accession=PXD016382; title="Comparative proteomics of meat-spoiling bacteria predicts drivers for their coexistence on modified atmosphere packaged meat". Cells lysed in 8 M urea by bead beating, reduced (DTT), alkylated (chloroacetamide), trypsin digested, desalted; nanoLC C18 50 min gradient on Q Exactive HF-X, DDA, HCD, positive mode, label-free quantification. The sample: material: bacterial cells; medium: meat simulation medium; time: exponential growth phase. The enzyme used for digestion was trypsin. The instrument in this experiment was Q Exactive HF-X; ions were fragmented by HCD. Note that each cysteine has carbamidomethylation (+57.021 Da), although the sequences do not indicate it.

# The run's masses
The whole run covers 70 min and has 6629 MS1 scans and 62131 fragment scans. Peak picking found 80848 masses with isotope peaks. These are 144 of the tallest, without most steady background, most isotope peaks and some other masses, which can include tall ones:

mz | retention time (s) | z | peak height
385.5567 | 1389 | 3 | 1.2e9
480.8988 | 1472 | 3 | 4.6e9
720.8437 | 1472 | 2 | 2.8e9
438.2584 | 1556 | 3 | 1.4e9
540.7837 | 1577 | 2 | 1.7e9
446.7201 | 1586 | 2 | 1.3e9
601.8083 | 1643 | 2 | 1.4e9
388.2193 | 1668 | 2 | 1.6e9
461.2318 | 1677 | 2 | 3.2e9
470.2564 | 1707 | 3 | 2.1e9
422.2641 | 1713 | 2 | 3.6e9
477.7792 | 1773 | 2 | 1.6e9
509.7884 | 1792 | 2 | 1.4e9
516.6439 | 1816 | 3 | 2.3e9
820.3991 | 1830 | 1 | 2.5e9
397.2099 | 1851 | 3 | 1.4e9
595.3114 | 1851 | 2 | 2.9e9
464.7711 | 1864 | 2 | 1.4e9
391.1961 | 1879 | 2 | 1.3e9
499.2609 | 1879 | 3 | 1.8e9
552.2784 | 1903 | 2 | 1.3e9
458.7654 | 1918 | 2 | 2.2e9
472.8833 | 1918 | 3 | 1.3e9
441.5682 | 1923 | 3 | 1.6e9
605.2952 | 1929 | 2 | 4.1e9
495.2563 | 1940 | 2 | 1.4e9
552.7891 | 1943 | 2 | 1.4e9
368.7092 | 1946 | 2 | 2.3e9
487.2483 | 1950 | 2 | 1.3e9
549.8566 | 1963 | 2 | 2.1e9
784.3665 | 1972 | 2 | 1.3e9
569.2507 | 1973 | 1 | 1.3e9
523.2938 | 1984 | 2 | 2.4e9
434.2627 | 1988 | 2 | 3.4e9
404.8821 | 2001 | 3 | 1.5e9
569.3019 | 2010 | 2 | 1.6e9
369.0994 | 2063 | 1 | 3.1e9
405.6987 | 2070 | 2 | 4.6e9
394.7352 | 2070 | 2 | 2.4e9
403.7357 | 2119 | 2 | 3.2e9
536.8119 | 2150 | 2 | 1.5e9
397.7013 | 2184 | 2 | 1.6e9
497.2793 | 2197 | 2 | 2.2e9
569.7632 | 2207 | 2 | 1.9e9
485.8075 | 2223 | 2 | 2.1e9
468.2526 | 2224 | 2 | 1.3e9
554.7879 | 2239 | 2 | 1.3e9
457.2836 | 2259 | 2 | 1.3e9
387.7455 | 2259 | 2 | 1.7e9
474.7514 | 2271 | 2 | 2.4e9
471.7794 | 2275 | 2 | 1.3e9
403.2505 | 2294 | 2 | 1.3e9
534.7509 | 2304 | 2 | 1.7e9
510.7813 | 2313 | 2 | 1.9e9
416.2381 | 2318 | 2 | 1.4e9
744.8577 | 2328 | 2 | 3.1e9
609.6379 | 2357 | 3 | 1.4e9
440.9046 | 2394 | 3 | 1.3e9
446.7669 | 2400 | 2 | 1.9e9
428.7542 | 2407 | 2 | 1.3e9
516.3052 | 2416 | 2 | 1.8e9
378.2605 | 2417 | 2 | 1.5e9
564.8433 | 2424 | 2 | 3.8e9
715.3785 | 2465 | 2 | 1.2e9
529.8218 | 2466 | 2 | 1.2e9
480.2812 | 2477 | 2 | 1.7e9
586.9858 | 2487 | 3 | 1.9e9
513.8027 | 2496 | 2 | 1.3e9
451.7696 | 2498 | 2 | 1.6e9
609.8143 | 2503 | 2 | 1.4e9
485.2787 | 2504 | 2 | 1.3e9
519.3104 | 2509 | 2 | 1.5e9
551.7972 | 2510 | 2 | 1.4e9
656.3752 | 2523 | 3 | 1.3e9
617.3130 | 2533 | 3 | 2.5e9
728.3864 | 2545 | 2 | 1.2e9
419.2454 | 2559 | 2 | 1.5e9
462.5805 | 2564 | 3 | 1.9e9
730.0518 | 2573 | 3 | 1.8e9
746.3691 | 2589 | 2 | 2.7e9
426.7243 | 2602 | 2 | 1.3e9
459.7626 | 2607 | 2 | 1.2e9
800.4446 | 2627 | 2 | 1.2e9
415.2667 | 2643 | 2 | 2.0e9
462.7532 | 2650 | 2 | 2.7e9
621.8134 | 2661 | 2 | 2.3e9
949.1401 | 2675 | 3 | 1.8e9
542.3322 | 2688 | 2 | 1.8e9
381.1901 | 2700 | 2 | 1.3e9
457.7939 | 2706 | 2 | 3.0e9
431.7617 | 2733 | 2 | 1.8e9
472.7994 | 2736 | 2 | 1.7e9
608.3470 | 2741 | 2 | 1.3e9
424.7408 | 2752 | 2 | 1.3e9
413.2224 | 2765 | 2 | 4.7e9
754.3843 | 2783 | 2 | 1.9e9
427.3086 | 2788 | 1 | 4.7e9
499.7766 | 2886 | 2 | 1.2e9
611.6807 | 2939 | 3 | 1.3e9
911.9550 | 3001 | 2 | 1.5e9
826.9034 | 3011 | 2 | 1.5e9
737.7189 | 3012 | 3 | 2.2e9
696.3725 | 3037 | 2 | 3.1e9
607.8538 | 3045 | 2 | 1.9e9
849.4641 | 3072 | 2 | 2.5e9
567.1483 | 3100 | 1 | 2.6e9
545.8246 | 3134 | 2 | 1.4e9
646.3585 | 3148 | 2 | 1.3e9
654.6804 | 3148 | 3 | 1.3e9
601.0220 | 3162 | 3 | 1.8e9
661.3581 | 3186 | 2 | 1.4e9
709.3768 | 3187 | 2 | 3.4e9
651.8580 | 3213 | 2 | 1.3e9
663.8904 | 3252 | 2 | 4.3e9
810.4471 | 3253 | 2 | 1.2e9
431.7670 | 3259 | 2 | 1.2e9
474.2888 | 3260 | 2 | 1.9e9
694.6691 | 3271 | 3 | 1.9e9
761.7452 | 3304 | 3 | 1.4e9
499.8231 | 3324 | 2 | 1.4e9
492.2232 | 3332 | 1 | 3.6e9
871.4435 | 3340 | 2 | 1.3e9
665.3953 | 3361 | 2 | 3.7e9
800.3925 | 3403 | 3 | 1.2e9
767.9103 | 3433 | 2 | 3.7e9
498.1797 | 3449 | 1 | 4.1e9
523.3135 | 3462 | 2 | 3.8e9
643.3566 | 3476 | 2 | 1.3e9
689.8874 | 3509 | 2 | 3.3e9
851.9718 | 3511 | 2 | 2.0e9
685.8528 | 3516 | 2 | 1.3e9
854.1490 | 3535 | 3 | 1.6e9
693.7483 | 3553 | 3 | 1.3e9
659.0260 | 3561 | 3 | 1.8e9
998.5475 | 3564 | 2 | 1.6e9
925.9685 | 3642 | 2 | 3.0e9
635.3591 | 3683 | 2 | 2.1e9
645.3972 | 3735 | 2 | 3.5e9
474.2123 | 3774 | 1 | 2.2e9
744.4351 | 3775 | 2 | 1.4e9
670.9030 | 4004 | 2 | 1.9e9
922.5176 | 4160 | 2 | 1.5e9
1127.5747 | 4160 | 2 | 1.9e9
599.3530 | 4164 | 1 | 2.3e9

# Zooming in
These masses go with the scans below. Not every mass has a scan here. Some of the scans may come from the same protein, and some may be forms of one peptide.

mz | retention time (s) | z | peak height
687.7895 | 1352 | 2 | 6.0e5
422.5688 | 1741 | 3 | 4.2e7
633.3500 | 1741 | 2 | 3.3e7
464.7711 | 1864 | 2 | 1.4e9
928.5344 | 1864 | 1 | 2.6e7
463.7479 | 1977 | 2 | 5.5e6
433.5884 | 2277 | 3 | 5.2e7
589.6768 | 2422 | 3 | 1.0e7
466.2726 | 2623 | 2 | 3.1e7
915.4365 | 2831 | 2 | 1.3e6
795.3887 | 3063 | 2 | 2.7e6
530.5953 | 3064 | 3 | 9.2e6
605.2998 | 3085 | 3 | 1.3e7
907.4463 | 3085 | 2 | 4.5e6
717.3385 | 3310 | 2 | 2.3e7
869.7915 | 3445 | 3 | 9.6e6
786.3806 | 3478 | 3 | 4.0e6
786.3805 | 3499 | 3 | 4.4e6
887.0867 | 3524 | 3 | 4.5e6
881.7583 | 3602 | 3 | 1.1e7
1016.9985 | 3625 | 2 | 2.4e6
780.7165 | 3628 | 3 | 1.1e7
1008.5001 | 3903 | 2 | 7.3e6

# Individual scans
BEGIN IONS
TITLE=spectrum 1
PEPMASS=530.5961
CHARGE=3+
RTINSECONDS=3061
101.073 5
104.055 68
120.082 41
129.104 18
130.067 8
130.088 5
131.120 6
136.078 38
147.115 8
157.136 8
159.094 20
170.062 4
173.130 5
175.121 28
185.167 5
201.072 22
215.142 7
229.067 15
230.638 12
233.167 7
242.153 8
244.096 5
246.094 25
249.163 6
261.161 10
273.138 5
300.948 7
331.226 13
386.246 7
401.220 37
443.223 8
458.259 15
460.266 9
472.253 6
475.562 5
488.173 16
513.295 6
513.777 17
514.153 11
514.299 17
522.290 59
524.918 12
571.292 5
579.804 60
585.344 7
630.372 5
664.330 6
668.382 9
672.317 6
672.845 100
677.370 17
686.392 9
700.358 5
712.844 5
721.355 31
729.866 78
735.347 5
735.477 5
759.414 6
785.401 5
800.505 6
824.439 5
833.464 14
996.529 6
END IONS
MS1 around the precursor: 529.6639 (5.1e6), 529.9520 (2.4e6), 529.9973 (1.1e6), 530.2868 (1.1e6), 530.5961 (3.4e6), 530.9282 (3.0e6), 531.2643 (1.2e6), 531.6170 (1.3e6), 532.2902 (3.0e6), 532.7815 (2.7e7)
Suggested sequence: MNWDQLLNDERR
Conf.: 99%
Protein: Deoxyguanosinetriphosphate triphosphohydrolase (RAK27_15375, A0AAW9K611)
Explained peaks:
175.12  y1
331.23  y2
460.27  y3
230.64  y3++
458.26  y7++
522.29  y8++
579.80  y9++
672.85  y10++
729.87  y11++
246.09  b2
672.32  y5-NH3
785.40  y6-NH3
513.78  y8-NH3++
571.29  y9-NH3++
664.33  y10-NH3++
721.36  y11-NH3++
229.07  b2-NH3
524.92  precursor-NH3+++
242.15  QL internal
244.10  DQ internal
101.07  Imm-Q
104.06  Imm-M
159.09  Imm-W

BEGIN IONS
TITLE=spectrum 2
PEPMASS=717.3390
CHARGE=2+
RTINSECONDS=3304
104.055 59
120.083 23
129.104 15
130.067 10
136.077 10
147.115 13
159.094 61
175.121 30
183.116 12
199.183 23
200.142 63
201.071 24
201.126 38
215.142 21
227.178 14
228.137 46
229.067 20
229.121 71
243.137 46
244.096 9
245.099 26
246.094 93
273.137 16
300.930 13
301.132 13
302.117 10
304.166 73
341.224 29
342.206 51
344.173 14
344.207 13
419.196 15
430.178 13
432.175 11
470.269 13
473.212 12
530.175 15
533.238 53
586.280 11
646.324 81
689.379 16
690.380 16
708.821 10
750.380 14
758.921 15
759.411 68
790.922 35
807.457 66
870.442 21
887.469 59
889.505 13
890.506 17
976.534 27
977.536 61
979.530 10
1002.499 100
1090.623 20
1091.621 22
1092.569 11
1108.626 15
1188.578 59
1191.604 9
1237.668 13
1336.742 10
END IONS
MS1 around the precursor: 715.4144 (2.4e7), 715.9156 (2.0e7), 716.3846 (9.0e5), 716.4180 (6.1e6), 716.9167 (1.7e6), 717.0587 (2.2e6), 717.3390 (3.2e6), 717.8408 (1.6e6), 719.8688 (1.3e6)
Against scan 1, this peptide measures about 156.10 Da lighter. Recurring here: scan 1's b2 and y1. Moved by the same mass: that scan's y3 to 304.17 (y2 here).
Suggested sequence: MNWDQLLNDER
Conf.: 99%
Protein: Deoxyguanosinetriphosphate triphosphohydrolase (RAK27_15375, A0AAW9K611)
Explained peaks:
175.12  y1
304.17  y2
419.20  y3
533.24  y4
646.32  y5
759.41  y6
887.47  y7
1002.50  y8
1188.58  y9
246.09  b2
432.18  b3
870.44  y7-NH3
586.28  y9-NH3++
229.07  b2-NH3
530.18  b4-NH3
708.82  precursor-NH3++
199.18  LL-CO internal
227.18  LL internal
244.10  DQ internal
273.14  NW-CO internal
301.13  NW internal
302.12  WD internal
430.18  WDQ internal
104.06  Imm-M
159.09  Imm-W
Likely interfering peptide: NLIEVPM(ox)VESTIPHEVIGR (3+, m/z 717.06): b2 228.14, b3 341.22, b4 470.27, y7 807.46, y10 1108.63, y11 1237.67, y12 1336.74

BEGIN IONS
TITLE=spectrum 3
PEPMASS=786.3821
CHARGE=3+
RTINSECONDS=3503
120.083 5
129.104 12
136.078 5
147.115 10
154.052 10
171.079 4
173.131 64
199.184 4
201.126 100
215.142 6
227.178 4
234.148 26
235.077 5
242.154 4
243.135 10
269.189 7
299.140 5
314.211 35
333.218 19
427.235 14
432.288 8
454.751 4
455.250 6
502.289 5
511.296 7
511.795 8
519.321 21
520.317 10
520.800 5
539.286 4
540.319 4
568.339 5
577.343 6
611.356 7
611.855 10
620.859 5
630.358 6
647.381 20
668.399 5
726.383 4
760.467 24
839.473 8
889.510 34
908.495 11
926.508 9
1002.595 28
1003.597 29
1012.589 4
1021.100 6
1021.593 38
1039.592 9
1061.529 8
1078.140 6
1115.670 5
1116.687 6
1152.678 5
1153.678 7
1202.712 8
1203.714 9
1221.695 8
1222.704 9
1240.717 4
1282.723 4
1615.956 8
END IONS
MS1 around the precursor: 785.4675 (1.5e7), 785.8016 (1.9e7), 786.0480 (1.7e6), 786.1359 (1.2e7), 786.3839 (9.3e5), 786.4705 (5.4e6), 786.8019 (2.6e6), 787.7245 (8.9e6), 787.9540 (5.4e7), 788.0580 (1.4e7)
Suggested sequence: not identified

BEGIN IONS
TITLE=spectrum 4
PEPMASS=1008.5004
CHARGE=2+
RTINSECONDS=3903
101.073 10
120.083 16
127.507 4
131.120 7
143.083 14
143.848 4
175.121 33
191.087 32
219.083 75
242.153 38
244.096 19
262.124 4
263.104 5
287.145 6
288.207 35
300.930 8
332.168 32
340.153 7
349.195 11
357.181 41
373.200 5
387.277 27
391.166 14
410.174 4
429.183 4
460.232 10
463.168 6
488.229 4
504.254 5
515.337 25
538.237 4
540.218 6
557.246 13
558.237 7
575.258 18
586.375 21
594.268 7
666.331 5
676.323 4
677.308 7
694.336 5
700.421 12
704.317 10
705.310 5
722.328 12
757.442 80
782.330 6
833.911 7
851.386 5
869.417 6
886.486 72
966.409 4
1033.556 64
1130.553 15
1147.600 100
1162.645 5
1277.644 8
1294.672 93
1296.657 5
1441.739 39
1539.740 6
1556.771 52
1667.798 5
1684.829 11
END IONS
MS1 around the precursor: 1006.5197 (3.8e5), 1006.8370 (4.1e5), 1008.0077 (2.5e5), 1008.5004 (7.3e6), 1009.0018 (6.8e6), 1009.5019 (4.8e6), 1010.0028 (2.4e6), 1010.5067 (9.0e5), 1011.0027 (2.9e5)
Suggested sequence: SMLQDFFNFEGNAQVLR
Conf.: 99%
Protein: Deoxyguanosinetriphosphate triphosphohydrolase (RAK27_15375, A0AAW9K611)
Explained peaks:
175.12  y1
288.21  y2
387.28  y3
515.34  y4
586.38  y5
700.42  y6
757.44  y7
886.49  y8
1033.56  y9
1147.60  y10
1294.67  y11
1441.74  y12
1556.77  y13
1684.83  y14
219.08  b2
332.17  b3
460.23  b4
575.26  b5
722.33  b6
1277.64  y11-NH3
1539.74  y13-NH3
1667.80  y14-NH3
833.91  y14-H2O++
557.25  b5-H2O
704.32  b6-H2O
851.39  b7-H2O
966.41  b8-NH3
191.09  a2
694.34  a6
242.15  LQ internal
244.10  QD internal
262.12  FN internal
263.10  DF internal
357.18  LQD internal
391.17  QDF internal
410.17  DFF internal
504.25  LQDF internal
538.24  QDFF internal
101.07  Imm-Q
120.08  Imm-F

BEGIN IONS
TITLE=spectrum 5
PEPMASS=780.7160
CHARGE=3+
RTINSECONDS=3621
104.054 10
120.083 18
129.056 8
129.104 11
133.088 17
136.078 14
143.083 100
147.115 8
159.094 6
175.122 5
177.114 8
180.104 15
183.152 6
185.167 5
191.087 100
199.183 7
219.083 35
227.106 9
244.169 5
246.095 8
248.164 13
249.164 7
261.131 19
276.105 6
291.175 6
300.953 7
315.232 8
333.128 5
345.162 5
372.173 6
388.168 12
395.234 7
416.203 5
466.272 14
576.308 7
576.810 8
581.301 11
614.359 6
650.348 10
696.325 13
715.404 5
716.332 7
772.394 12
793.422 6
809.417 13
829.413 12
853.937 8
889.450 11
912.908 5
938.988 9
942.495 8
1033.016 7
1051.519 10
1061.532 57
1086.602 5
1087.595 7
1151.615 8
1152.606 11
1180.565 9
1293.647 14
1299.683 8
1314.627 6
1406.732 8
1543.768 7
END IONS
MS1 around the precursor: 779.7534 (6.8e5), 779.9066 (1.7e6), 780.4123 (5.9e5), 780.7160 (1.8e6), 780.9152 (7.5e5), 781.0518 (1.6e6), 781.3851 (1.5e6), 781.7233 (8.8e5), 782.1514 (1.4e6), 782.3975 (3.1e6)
Suggested sequence: SMGGMVAYHLLENQLDDAFTK
Conf.: 99%
Protein: Deoxyguanosinetriphosphate triphosphohydrolase (RAK27_15375, A0AAW9K611)
Explained peaks:
147.12  y1
248.16  y2
395.23  y3
466.27  y4
581.30  y5
696.33  y6
809.42  y7
1051.52  y9
1180.57  y10
1293.65  y11
1406.73  y12
772.39  y13++
853.94  y14++
889.45  y15++
938.99  y16++
1033.02  y18++
1061.53  y19++
219.08  b2
276.11  b3
333.13  b4
129.10  y1-H2O
191.09  a2
246.10  MGG internal
345.16  GGMV internal
372.17  AYH internal
104.05  Imm-M
120.08  Imm-F
136.08  Imm-Y

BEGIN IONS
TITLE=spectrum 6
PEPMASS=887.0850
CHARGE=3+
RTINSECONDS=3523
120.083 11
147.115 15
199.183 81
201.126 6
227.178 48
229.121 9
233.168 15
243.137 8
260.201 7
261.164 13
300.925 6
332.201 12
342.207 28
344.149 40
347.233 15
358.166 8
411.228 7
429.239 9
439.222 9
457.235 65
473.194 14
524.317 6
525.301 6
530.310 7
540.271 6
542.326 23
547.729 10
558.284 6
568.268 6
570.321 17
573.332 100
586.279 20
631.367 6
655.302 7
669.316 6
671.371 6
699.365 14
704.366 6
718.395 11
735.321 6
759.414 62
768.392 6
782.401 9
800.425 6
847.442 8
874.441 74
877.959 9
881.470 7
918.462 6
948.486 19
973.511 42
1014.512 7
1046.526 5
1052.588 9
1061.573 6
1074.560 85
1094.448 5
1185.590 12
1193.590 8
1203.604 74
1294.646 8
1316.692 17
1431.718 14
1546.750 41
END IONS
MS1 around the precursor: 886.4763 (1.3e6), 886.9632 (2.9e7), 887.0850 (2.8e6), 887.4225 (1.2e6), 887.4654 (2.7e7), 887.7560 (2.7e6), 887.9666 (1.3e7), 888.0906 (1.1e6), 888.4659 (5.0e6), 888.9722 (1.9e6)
Suggested sequence: M(ox)GYFHADQQLFDEITESTGALNR
Conf.: 90%
Protein: Deoxyguanosinetriphosphate triphosphohydrolase (RAK27_15375, A0AAW9K611)
Explained peaks:
530.31  y5
631.37  y6
718.40  y7
847.44  y8
948.49  y9
1061.57  y10
1094.45  b9
547.73  b9++
735.32  b12++
120.08  Imm-F
Likely interfering peptide: FIAFTFQDVSGQIDGK (2+, m/z 886.95): y1 147.12, b2 261.16, b3 332.20, y7 704.37, y9 918.46, y10 1046.53, y11 1193.59, y12 1294.65

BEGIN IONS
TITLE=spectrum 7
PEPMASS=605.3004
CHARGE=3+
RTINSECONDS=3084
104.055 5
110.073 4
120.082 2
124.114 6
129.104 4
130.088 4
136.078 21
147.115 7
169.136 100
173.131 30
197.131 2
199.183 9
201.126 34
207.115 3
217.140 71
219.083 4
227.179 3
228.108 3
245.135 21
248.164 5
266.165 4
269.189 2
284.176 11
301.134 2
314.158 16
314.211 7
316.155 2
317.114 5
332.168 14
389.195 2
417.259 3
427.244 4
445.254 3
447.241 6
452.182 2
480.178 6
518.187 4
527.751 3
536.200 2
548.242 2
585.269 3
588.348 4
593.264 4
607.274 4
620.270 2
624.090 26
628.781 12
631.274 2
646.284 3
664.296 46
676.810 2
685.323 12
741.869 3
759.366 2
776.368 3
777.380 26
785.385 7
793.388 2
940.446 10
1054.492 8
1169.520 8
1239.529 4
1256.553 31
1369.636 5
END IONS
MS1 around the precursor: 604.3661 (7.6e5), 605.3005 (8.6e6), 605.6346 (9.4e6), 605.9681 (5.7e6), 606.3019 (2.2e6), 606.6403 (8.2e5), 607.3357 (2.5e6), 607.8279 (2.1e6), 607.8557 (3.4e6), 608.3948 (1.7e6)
Suggested sequence: LMSLISDNYIGCYHK
Conf.: 99%
Protein: Deoxyguanosinetriphosphate triphosphohydrolase (RAK27_15375, A0AAW9K611)
Explained peaks:
147.12  y1
284.18  y2
447.24  y3
607.27  y4
664.30  y5
777.38  y6
389.20  y6++
940.45  y7
1054.49  y8
527.75  y8++
1169.52  y9
585.27  y9++
1256.55  y10
628.78  y10++
1369.64  y11
685.32  y11++
741.87  y12++
785.39  y13++
245.14  b2
332.17  b3
445.25  b4
129.10  y1-H2O
130.09  y1-NH3
266.17  y2-H2O
1239.53  y10-NH3
620.27  y10-NH3++
676.81  y11-NH3++
314.16  b3-H2O
427.24  b4-H2O
217.14  a2
417.26  a4
173.13  SL-CO internal
199.18  LI-CO internal
201.13  SL internal
219.08  MS internal
227.18  LI internal
301.13  YH internal
314.21  SLI internal
316.16  ISD internal
317.11  SDN internal
480.18  SDNY internal
518.19  GCYH internal
104.06  Imm-M
110.07  Imm-H
136.08  Imm-Y

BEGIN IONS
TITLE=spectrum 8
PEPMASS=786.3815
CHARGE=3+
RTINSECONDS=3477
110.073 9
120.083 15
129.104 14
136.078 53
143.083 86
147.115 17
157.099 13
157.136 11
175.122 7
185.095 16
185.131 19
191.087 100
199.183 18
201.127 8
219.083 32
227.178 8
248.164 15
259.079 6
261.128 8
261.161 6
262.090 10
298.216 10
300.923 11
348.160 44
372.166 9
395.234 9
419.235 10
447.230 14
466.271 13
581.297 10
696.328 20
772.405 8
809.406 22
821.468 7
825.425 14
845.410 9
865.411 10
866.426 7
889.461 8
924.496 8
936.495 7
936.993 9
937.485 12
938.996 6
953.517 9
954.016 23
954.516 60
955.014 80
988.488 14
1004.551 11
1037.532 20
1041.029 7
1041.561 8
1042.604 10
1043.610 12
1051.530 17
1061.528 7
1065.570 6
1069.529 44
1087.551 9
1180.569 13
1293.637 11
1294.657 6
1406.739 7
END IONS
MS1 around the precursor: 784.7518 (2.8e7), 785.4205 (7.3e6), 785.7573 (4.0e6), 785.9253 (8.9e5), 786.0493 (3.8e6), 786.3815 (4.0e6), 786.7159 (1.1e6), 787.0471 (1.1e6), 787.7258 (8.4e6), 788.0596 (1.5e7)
Suggested sequence: SMGGM(ox)VAYHLLENQLDDAFTK picked at isotope +1
Conf.: 99%
Protein: Deoxyguanosinetriphosphate triphosphohydrolase (RAK27_15375, A0AAW9K611)
Explained peaks:
147.12  y1
248.16  y2
395.23  y3
466.27  y4
581.30  y5
696.33  y6
809.41  y7
937.49  y8
1051.53  y9
1180.57  y10
1293.64  y11
1406.74  y12
772.41  y13++
889.46  y15++
939.00  y16++
1041.03  y18++
1069.53  y19++
219.08  b2
129.10  y1-H2O
845.41  y14-NH3++
1037.53  y19-CH4SO++
191.09  a2
262.09  GGM(ox) internal
110.07  Imm-H
120.08  Imm-F
136.08  Imm-Y

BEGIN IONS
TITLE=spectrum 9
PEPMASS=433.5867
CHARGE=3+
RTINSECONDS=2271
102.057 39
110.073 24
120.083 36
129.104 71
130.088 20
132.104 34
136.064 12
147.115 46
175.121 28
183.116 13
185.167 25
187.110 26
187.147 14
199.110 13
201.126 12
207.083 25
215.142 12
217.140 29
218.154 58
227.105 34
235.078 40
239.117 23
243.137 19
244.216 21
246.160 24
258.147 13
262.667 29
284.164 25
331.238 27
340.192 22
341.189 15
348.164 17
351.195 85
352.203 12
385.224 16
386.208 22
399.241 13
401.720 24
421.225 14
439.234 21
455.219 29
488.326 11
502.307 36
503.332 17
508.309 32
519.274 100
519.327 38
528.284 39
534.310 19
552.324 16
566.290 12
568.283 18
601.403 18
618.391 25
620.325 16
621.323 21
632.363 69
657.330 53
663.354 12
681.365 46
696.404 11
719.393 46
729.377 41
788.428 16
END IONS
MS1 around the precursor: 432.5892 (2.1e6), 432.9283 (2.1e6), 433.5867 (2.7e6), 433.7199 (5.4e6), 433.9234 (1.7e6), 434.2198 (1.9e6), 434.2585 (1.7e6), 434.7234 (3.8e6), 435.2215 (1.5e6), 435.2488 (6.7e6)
Suggested sequence: LTHSLEVSTIAK
Conf.: 70%
Other candidates: LTHSIEVSTIAK, probability 30%
Protein: Deoxyguanosinetriphosphate triphosphohydrolase (RAK27_15375, A0AAW9K611)
Explained peaks, assuming the first:
147.12  y1
218.15  y2
331.24  y3
618.39  y6
215.14  b2
352.20  b3
439.23  b4
552.32  b5
681.37  b6
341.19  b6++
129.10  y1-H2O
130.09  y1-NH3
201.13  y2-NH3
421.23  b4-H2O
534.31  b5-H2O
663.35  b6-H2O
187.15  a2
102.06  Imm-E
110.07  Imm-H
Likely interfering peptide: M(ox)SISWAR (2+, m/z 433.72): y1 175.12, b2 235.08, y2 246.16, b3 348.16, y4 519.27, y5 632.36, y6 719.39

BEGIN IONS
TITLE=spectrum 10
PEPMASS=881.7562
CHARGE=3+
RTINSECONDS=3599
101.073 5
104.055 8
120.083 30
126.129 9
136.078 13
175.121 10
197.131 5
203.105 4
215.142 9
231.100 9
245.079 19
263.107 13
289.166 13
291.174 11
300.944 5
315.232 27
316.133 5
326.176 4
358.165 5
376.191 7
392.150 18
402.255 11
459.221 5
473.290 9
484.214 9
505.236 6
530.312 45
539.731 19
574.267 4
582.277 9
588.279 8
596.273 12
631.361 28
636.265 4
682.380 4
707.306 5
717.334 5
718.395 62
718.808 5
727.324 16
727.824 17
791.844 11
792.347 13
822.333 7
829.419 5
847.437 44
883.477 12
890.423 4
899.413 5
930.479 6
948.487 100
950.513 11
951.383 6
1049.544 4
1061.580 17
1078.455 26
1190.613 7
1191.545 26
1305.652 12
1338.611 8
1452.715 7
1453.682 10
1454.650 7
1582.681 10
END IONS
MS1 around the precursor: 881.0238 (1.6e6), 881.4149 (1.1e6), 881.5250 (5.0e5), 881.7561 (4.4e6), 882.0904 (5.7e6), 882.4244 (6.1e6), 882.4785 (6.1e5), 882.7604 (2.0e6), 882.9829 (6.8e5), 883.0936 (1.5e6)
Against scan 6, this peptide measures about 15.99 Da lighter. Recurring here: that scan's y5, y6, y7, y8, y9 and y10. Shifted by that mass, divided by the ion's charge: that scan's b9 to 1078.46, b9++ to 539.73, b12++ to 727.32.
Suggested sequence: MGYFHADQQLFDEITESTGALNR
Conf.: 99%
Protein: Deoxyguanosinetriphosphate triphosphohydrolase (RAK27_15375, A0AAW9K611)
Explained peaks:
175.12  y1
289.17  y2
402.26  y3
473.29  y4
530.31  y5
631.36  y6
718.40  y7
847.44  y8
948.49  y9
1061.58  y10
1190.61  y11
1305.65  y12
1452.72  y13
636.27  b5
707.31  b6
822.33  b7
1078.46  b9
539.73  b9++
1191.55  b10
596.27  b10++
1338.61  b11
727.32  b12++
1582.68  b13
791.84  b13++
829.42  y8-H2O
930.48  y9-H2O
718.81  b12-NH3++
197.13  IT-H2O internal
203.11  TE-CO internal
215.14  IT internal
231.10  TE internal
245.08  DE internal
263.11  FD internal
358.17  DEI internal
376.19  LFD internal
392.15  FDE internal
505.24  LFDE internal
101.07  Imm-Q
104.06  Imm-M
120.08  Imm-F
136.08  Imm-Y
727.82  b12++ isotope
792.35  b13++ isotope

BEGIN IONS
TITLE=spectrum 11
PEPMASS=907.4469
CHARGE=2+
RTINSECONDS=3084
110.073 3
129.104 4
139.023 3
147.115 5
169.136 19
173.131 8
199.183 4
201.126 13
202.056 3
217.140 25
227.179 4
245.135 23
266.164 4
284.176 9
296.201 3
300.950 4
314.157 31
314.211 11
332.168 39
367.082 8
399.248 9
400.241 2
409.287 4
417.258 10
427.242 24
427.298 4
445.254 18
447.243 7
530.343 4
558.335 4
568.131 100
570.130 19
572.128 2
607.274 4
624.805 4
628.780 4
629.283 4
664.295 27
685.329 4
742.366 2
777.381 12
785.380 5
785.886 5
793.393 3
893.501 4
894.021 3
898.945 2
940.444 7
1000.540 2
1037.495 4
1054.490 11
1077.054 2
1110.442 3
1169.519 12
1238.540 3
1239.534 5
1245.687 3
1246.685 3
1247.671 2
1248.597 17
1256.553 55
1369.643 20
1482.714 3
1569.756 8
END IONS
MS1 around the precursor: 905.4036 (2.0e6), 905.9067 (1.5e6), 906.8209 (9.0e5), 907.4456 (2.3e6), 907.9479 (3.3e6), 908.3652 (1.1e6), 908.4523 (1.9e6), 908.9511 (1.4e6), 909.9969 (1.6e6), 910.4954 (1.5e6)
The same neutral mass as scan 7, at another charge and at about the same time. Shared peaks include scan 7's y7, y8, y9, y10, y10++, y11, y11++ and y13++.
Suggested sequence: LMSLISDNYIGCYHK
Conf.: 99%
Protein: Deoxyguanosinetriphosphate triphosphohydrolase (RAK27_15375, A0AAW9K611)
Explained peaks:
147.12  y1
284.18  y2
447.24  y3
607.27  y4
664.30  y5
777.38  y6
940.44  y7
1054.49  y8
1169.52  y9
1256.55  y10
628.78  y10++
1369.64  y11
685.33  y11++
1482.71  y12
1569.76  y13
785.38  y13++
245.14  b2
332.17  b3
445.25  b4
558.34  b5
129.10  y1-H2O
266.16  y2-H2O
1238.54  y10-H2O
1239.53  y10-NH3
314.16  b3-H2O
427.24  b4-H2O
217.14  a2
417.26  a4
530.34  a5
173.13  SL-CO internal
199.18  LI-CO internal
201.13  SL internal
227.18  LI internal
296.20  SLI-H2O internal
314.21  SLI internal
110.07  Imm-H
629.28  y10++ isotope
785.89  y13++ isotope

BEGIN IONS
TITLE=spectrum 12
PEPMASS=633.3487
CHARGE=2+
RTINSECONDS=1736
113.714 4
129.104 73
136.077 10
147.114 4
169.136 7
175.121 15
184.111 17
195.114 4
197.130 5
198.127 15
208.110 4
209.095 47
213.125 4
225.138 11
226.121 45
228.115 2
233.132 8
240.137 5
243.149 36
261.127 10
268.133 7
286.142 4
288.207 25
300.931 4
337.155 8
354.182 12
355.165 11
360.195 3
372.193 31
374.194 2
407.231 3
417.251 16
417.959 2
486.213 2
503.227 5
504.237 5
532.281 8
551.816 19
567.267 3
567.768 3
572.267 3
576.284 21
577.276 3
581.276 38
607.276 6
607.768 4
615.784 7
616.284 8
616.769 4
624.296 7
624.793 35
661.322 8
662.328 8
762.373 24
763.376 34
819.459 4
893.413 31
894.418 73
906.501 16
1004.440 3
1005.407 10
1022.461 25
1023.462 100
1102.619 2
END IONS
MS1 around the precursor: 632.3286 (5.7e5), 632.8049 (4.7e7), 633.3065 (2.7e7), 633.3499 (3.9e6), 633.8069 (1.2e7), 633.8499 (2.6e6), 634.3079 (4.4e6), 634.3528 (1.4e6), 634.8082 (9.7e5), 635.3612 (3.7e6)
Suggested sequence: YPVSSTEINKK
Conf.: 90%
Protein: Deoxyguanosinetriphosphate triphosphohydrolase (RAK27_15375, A0AAW9K611)
Explained peaks:
147.11  y1
819.46  y7
906.50  y8
1102.62  y10
551.82  y10++
261.13  b2
360.20  b3
129.10  y1-H2O
233.13  a2
136.08  Imm-Y
Likely interfering peptide: NKEMTEDELR (2+, m/z 632.80): y1 175.12, b2 243.15, y2 288.21, b3 372.19, y3 417.25, y4 532.28, y5 661.32, y6 762.37, y7 893.41, y8 1022.46

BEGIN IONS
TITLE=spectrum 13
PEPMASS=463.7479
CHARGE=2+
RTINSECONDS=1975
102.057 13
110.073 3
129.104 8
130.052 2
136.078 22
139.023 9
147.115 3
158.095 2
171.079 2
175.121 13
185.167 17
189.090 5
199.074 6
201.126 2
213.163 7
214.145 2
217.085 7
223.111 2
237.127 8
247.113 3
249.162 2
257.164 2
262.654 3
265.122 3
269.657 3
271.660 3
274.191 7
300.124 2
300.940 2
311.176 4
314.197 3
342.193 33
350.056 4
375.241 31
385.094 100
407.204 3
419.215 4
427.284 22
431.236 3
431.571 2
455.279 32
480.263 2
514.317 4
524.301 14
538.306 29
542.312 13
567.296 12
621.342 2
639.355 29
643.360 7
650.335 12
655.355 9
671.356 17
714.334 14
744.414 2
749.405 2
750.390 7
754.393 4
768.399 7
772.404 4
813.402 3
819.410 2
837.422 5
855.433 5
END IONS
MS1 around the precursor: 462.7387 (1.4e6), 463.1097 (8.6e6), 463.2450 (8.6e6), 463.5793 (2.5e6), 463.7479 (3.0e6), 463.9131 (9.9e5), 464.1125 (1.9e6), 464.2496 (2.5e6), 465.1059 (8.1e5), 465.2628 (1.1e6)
Suggested sequence: IVM(ox)SASFR
Conf.: 90%
Protein: Deoxyguanosinetriphosphate triphosphohydrolase (RAK27_15375, A0AAW9K611)
Explained peaks:
175.12  y1
480.26  y4
567.30  y5
714.33  y6
813.40  y7
407.20  y7++
213.16  b2
158.10  y1-NH3
650.34  y6-CH4SO
749.41  y7-CH4SO
342.19  b3-H2O
185.17  a2

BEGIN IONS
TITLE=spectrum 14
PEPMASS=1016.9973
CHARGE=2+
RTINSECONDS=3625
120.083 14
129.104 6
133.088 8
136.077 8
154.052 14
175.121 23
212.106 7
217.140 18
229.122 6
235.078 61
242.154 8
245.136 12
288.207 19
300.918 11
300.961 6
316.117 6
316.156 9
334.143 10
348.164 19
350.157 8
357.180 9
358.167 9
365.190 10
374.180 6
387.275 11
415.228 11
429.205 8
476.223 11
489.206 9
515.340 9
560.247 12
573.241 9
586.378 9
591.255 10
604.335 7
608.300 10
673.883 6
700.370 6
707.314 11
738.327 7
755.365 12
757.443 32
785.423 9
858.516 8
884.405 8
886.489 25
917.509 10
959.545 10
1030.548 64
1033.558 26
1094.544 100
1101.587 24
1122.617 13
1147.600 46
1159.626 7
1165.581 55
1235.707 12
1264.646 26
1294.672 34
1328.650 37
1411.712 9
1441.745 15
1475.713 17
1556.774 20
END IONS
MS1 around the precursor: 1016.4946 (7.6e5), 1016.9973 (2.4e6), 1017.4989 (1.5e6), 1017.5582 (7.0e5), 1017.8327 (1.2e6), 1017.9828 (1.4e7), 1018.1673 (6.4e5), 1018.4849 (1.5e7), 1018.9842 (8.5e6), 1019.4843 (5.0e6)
Suggested sequence: SM(ox)LQDFFNFEGNAQVLR picked at isotope +1
Conf.: 99%
Protein: Deoxyguanosinetriphosphate triphosphohydrolase (RAK27_15375, A0AAW9K611)
Explained peaks:
175.12  y1
288.21  y2
387.28  y3
515.34  y4
586.38  y5
757.44  y7
886.49  y8
1033.56  y9
1147.60  y10
1294.67  y11
1441.75  y12
1556.77  y13
235.08  b2
348.16  b3
476.22  b4
591.26  b5
738.33  b6
573.24  b5-H2O
334.14  FEG internal
357.18  LQD internal
120.08  Imm-F

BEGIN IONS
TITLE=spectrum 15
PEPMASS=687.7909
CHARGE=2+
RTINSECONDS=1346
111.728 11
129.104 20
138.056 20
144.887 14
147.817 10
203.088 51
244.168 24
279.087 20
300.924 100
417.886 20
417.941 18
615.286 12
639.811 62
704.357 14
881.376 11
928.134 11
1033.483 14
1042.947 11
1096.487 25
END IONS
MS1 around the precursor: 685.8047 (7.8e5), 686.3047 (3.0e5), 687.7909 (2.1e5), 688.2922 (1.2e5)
Suggested sequence: unassigned

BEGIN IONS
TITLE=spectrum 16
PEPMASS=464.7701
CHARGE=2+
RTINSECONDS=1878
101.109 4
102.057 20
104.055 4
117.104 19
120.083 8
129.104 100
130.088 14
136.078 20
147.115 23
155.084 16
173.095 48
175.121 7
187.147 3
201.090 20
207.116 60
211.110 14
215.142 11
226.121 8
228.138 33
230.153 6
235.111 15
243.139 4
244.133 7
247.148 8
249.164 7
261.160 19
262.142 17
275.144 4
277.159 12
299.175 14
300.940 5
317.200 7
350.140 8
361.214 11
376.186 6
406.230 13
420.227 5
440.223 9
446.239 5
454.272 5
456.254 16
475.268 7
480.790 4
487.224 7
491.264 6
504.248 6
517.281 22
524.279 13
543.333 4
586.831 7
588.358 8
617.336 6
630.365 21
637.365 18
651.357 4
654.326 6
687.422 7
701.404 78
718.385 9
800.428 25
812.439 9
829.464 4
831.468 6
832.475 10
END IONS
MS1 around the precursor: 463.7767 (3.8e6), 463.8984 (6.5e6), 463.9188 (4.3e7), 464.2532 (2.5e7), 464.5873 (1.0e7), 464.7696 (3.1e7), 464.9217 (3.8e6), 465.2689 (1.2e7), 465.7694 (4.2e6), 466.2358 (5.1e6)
Suggested sequence: KYLYVDK
Conf.: 90%
Protein: Deoxyguanosinetriphosphate triphosphohydrolase (RAK27_15375, A0AAW9K611)
Explained peaks:
147.12  y1
262.14  y2
361.21  y3
524.28  y4
637.37  y5
800.43  y6
129.10  y1-H2O
130.09  y1-NH3
244.13  y2-H2O
275.14  b2-NH3
101.11  a1
456.25  precursor-NH3++
136.08  Imm-Y
Likely interfering peptide: VQALAEAAR (2+, m/z 464.76): y1 175.12, b2 228.14, b3 299.18, y3 317.20, y4 446.24, y5 517.28, y6 630.37, y7 701.40, y8 829.46

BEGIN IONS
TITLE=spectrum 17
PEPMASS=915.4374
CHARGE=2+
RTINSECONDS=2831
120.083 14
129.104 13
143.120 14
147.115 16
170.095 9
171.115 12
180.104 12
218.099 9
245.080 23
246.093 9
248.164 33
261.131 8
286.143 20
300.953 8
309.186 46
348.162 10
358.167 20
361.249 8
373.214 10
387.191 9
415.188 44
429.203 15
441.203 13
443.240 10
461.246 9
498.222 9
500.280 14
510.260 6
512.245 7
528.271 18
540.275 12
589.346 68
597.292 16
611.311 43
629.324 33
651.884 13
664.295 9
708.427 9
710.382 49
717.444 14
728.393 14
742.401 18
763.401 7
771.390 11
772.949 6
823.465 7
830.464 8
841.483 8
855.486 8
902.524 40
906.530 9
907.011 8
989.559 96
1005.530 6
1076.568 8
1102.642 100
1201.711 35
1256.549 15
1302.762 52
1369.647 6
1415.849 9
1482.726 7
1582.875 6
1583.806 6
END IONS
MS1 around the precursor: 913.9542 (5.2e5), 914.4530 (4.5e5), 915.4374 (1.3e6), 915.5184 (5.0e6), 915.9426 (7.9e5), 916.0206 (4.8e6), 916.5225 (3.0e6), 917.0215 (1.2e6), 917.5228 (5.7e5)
Against scan 7, the neutral mass is about 15.98 Da heavier. The peaks in common include that scan's y1, y5, y10 and y11. Moved by the same mass: scan 7's b4 to 461.25.
Suggested sequence: LM(ox)SLISDNYIGCYHK
Conf.: 90%
Protein: Deoxyguanosinetriphosphate triphosphohydrolase (RAK27_15375, A0AAW9K611)
Explained peaks:
147.12  y1
664.30  y5
1256.55  y10
1369.65  y11
1482.73  y12
261.13  b2
348.16  b3
461.25  b4
129.10  y1-H2O
443.24  b4-H2O
Likely interfering peptide: AVDELTVISGQKPMITK (2+, m/z 915.52): b2 171.12, y2 248.16, b3 286.14, y3 361.25, b4 415.19, b5 528.27, y5 589.35, b6 629.32, y6 717.44, b7 728.39, b8 841.48, y8 902.52, y9 989.56, y10 1102.64, y11 1201.71, y12 1302.76, y13 1415.85, b15 1582.88

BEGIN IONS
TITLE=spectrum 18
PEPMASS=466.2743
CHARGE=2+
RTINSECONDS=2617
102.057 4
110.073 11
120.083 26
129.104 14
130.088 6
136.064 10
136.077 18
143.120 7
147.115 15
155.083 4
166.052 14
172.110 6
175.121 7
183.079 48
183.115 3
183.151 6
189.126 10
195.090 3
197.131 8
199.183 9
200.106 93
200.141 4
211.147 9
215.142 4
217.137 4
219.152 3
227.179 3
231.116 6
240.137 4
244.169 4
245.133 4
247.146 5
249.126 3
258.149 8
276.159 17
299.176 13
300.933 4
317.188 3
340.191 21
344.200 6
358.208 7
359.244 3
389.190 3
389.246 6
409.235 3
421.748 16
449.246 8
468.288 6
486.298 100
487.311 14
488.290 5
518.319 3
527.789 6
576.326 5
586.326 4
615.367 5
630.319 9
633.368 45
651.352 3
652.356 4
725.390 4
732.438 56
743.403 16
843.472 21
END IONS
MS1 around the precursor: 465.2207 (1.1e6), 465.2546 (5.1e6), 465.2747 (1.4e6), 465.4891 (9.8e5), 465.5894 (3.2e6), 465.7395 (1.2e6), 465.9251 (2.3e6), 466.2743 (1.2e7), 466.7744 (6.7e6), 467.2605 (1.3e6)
Suggested sequence: AQVFPLEK
Conf.: 99%
Protein: Deoxyguanosinetriphosphate triphosphohydrolase (RAK27_15375, A0AAW9K611)
Explained peaks:
147.12  y1
276.16  y2
389.25  y3
486.30  y4
633.37  y5
317.19  y5++
732.44  y6
200.11  b2
299.18  b3
129.10  y1-H2O
130.09  y1-NH3
258.15  y2-H2O
468.29  y4-H2O
358.21  y6-NH3++
843.47  y7-NH3
421.75  y7-H2O++
183.08  b2-NH3
172.11  a2
183.15  PL-CO internal
211.15  PL internal
217.14  FP-CO internal
219.15  VF-CO internal
245.13  FP internal
247.15  VF internal
340.19  PLE internal
344.20  VFP internal
102.06  Imm-E
120.08  Imm-F

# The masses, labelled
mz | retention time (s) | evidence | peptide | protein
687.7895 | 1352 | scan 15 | unknown | -
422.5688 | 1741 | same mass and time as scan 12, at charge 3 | YPVSSTEINKK | Deoxyguanosinetriphosphate triphosphohydrolase (A0AAW9K611)
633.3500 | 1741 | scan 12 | YPVSSTEINKK | Deoxyguanosinetriphosphate triphosphohydrolase (A0AAW9K611)
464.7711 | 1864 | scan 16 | KYLYVDK | Deoxyguanosinetriphosphate triphosphohydrolase (A0AAW9K611)
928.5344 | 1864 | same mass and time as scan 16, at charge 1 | KYLYVDK | Deoxyguanosinetriphosphate triphosphohydrolase (A0AAW9K611)
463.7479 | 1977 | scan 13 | IVM(ox)SASFR | Deoxyguanosinetriphosphate triphosphohydrolase (A0AAW9K611)
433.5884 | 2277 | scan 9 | LTHSLEVSTIAK (I or L uncertain) | Deoxyguanosinetriphosphate triphosphohydrolase (A0AAW9K611)
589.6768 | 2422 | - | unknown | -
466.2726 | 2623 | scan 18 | AQVFPLEK | Deoxyguanosinetriphosphate triphosphohydrolase (A0AAW9K611)
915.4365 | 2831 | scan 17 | LM(ox)SLISDNYIGCYHK | Deoxyguanosinetriphosphate triphosphohydrolase (A0AAW9K611)
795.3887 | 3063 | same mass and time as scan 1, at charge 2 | MNWDQLLNDERR | Deoxyguanosinetriphosphate triphosphohydrolase (A0AAW9K611)
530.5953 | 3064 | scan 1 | MNWDQLLNDERR | Deoxyguanosinetriphosphate triphosphohydrolase (A0AAW9K611)
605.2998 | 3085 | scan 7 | LMSLISDNYIGCYHK | Deoxyguanosinetriphosphate triphosphohydrolase (A0AAW9K611)
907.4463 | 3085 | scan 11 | LMSLISDNYIGCYHK | Deoxyguanosinetriphosphate triphosphohydrolase (A0AAW9K611)
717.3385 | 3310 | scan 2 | MNWDQLLNDER | Deoxyguanosinetriphosphate triphosphohydrolase (A0AAW9K611)
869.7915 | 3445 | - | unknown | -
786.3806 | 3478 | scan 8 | SMGGM(ox)VAYHLLENQLDDAFTK picked at isotope +1 | Deoxyguanosinetriphosphate triphosphohydrolase (A0AAW9K611)
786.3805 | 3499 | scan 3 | unknown | -
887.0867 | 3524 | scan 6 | M(ox)GYFHADQQLFDEITESTGALNR | Deoxyguanosinetriphosphate triphosphohydrolase (A0AAW9K611)
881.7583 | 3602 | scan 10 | MGYFHADQQLFDEITESTGALNR | Deoxyguanosinetriphosphate triphosphohydrolase (A0AAW9K611)
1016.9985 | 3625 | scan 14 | SM(ox)LQDFFNFEGNAQVLR picked at isotope +1 | Deoxyguanosinetriphosphate triphosphohydrolase (A0AAW9K611)
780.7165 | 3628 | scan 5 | SMGGMVAYHLLENQLDDAFTK | Deoxyguanosinetriphosphate triphosphohydrolase (A0AAW9K611)
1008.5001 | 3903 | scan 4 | SMLQDFFNFEGNAQVLR | Deoxyguanosinetriphosphate triphosphohydrolase (A0AAW9K611)

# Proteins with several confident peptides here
- Scans 1, 2, 4, 5, 6, 7, 8, 9, 10, 11, 12, 13, 14, 16, 17 and 18: 11 peptides of Deoxyguanosinetriphosphate triphosphohydrolase (RAK27_15375, A0AAW9K611). These scans cover residues 1-12, 36-43, 49-56, 64-96, 153-169, 196-206, 213-235, 362-368 and 410-424 of its 465 residues.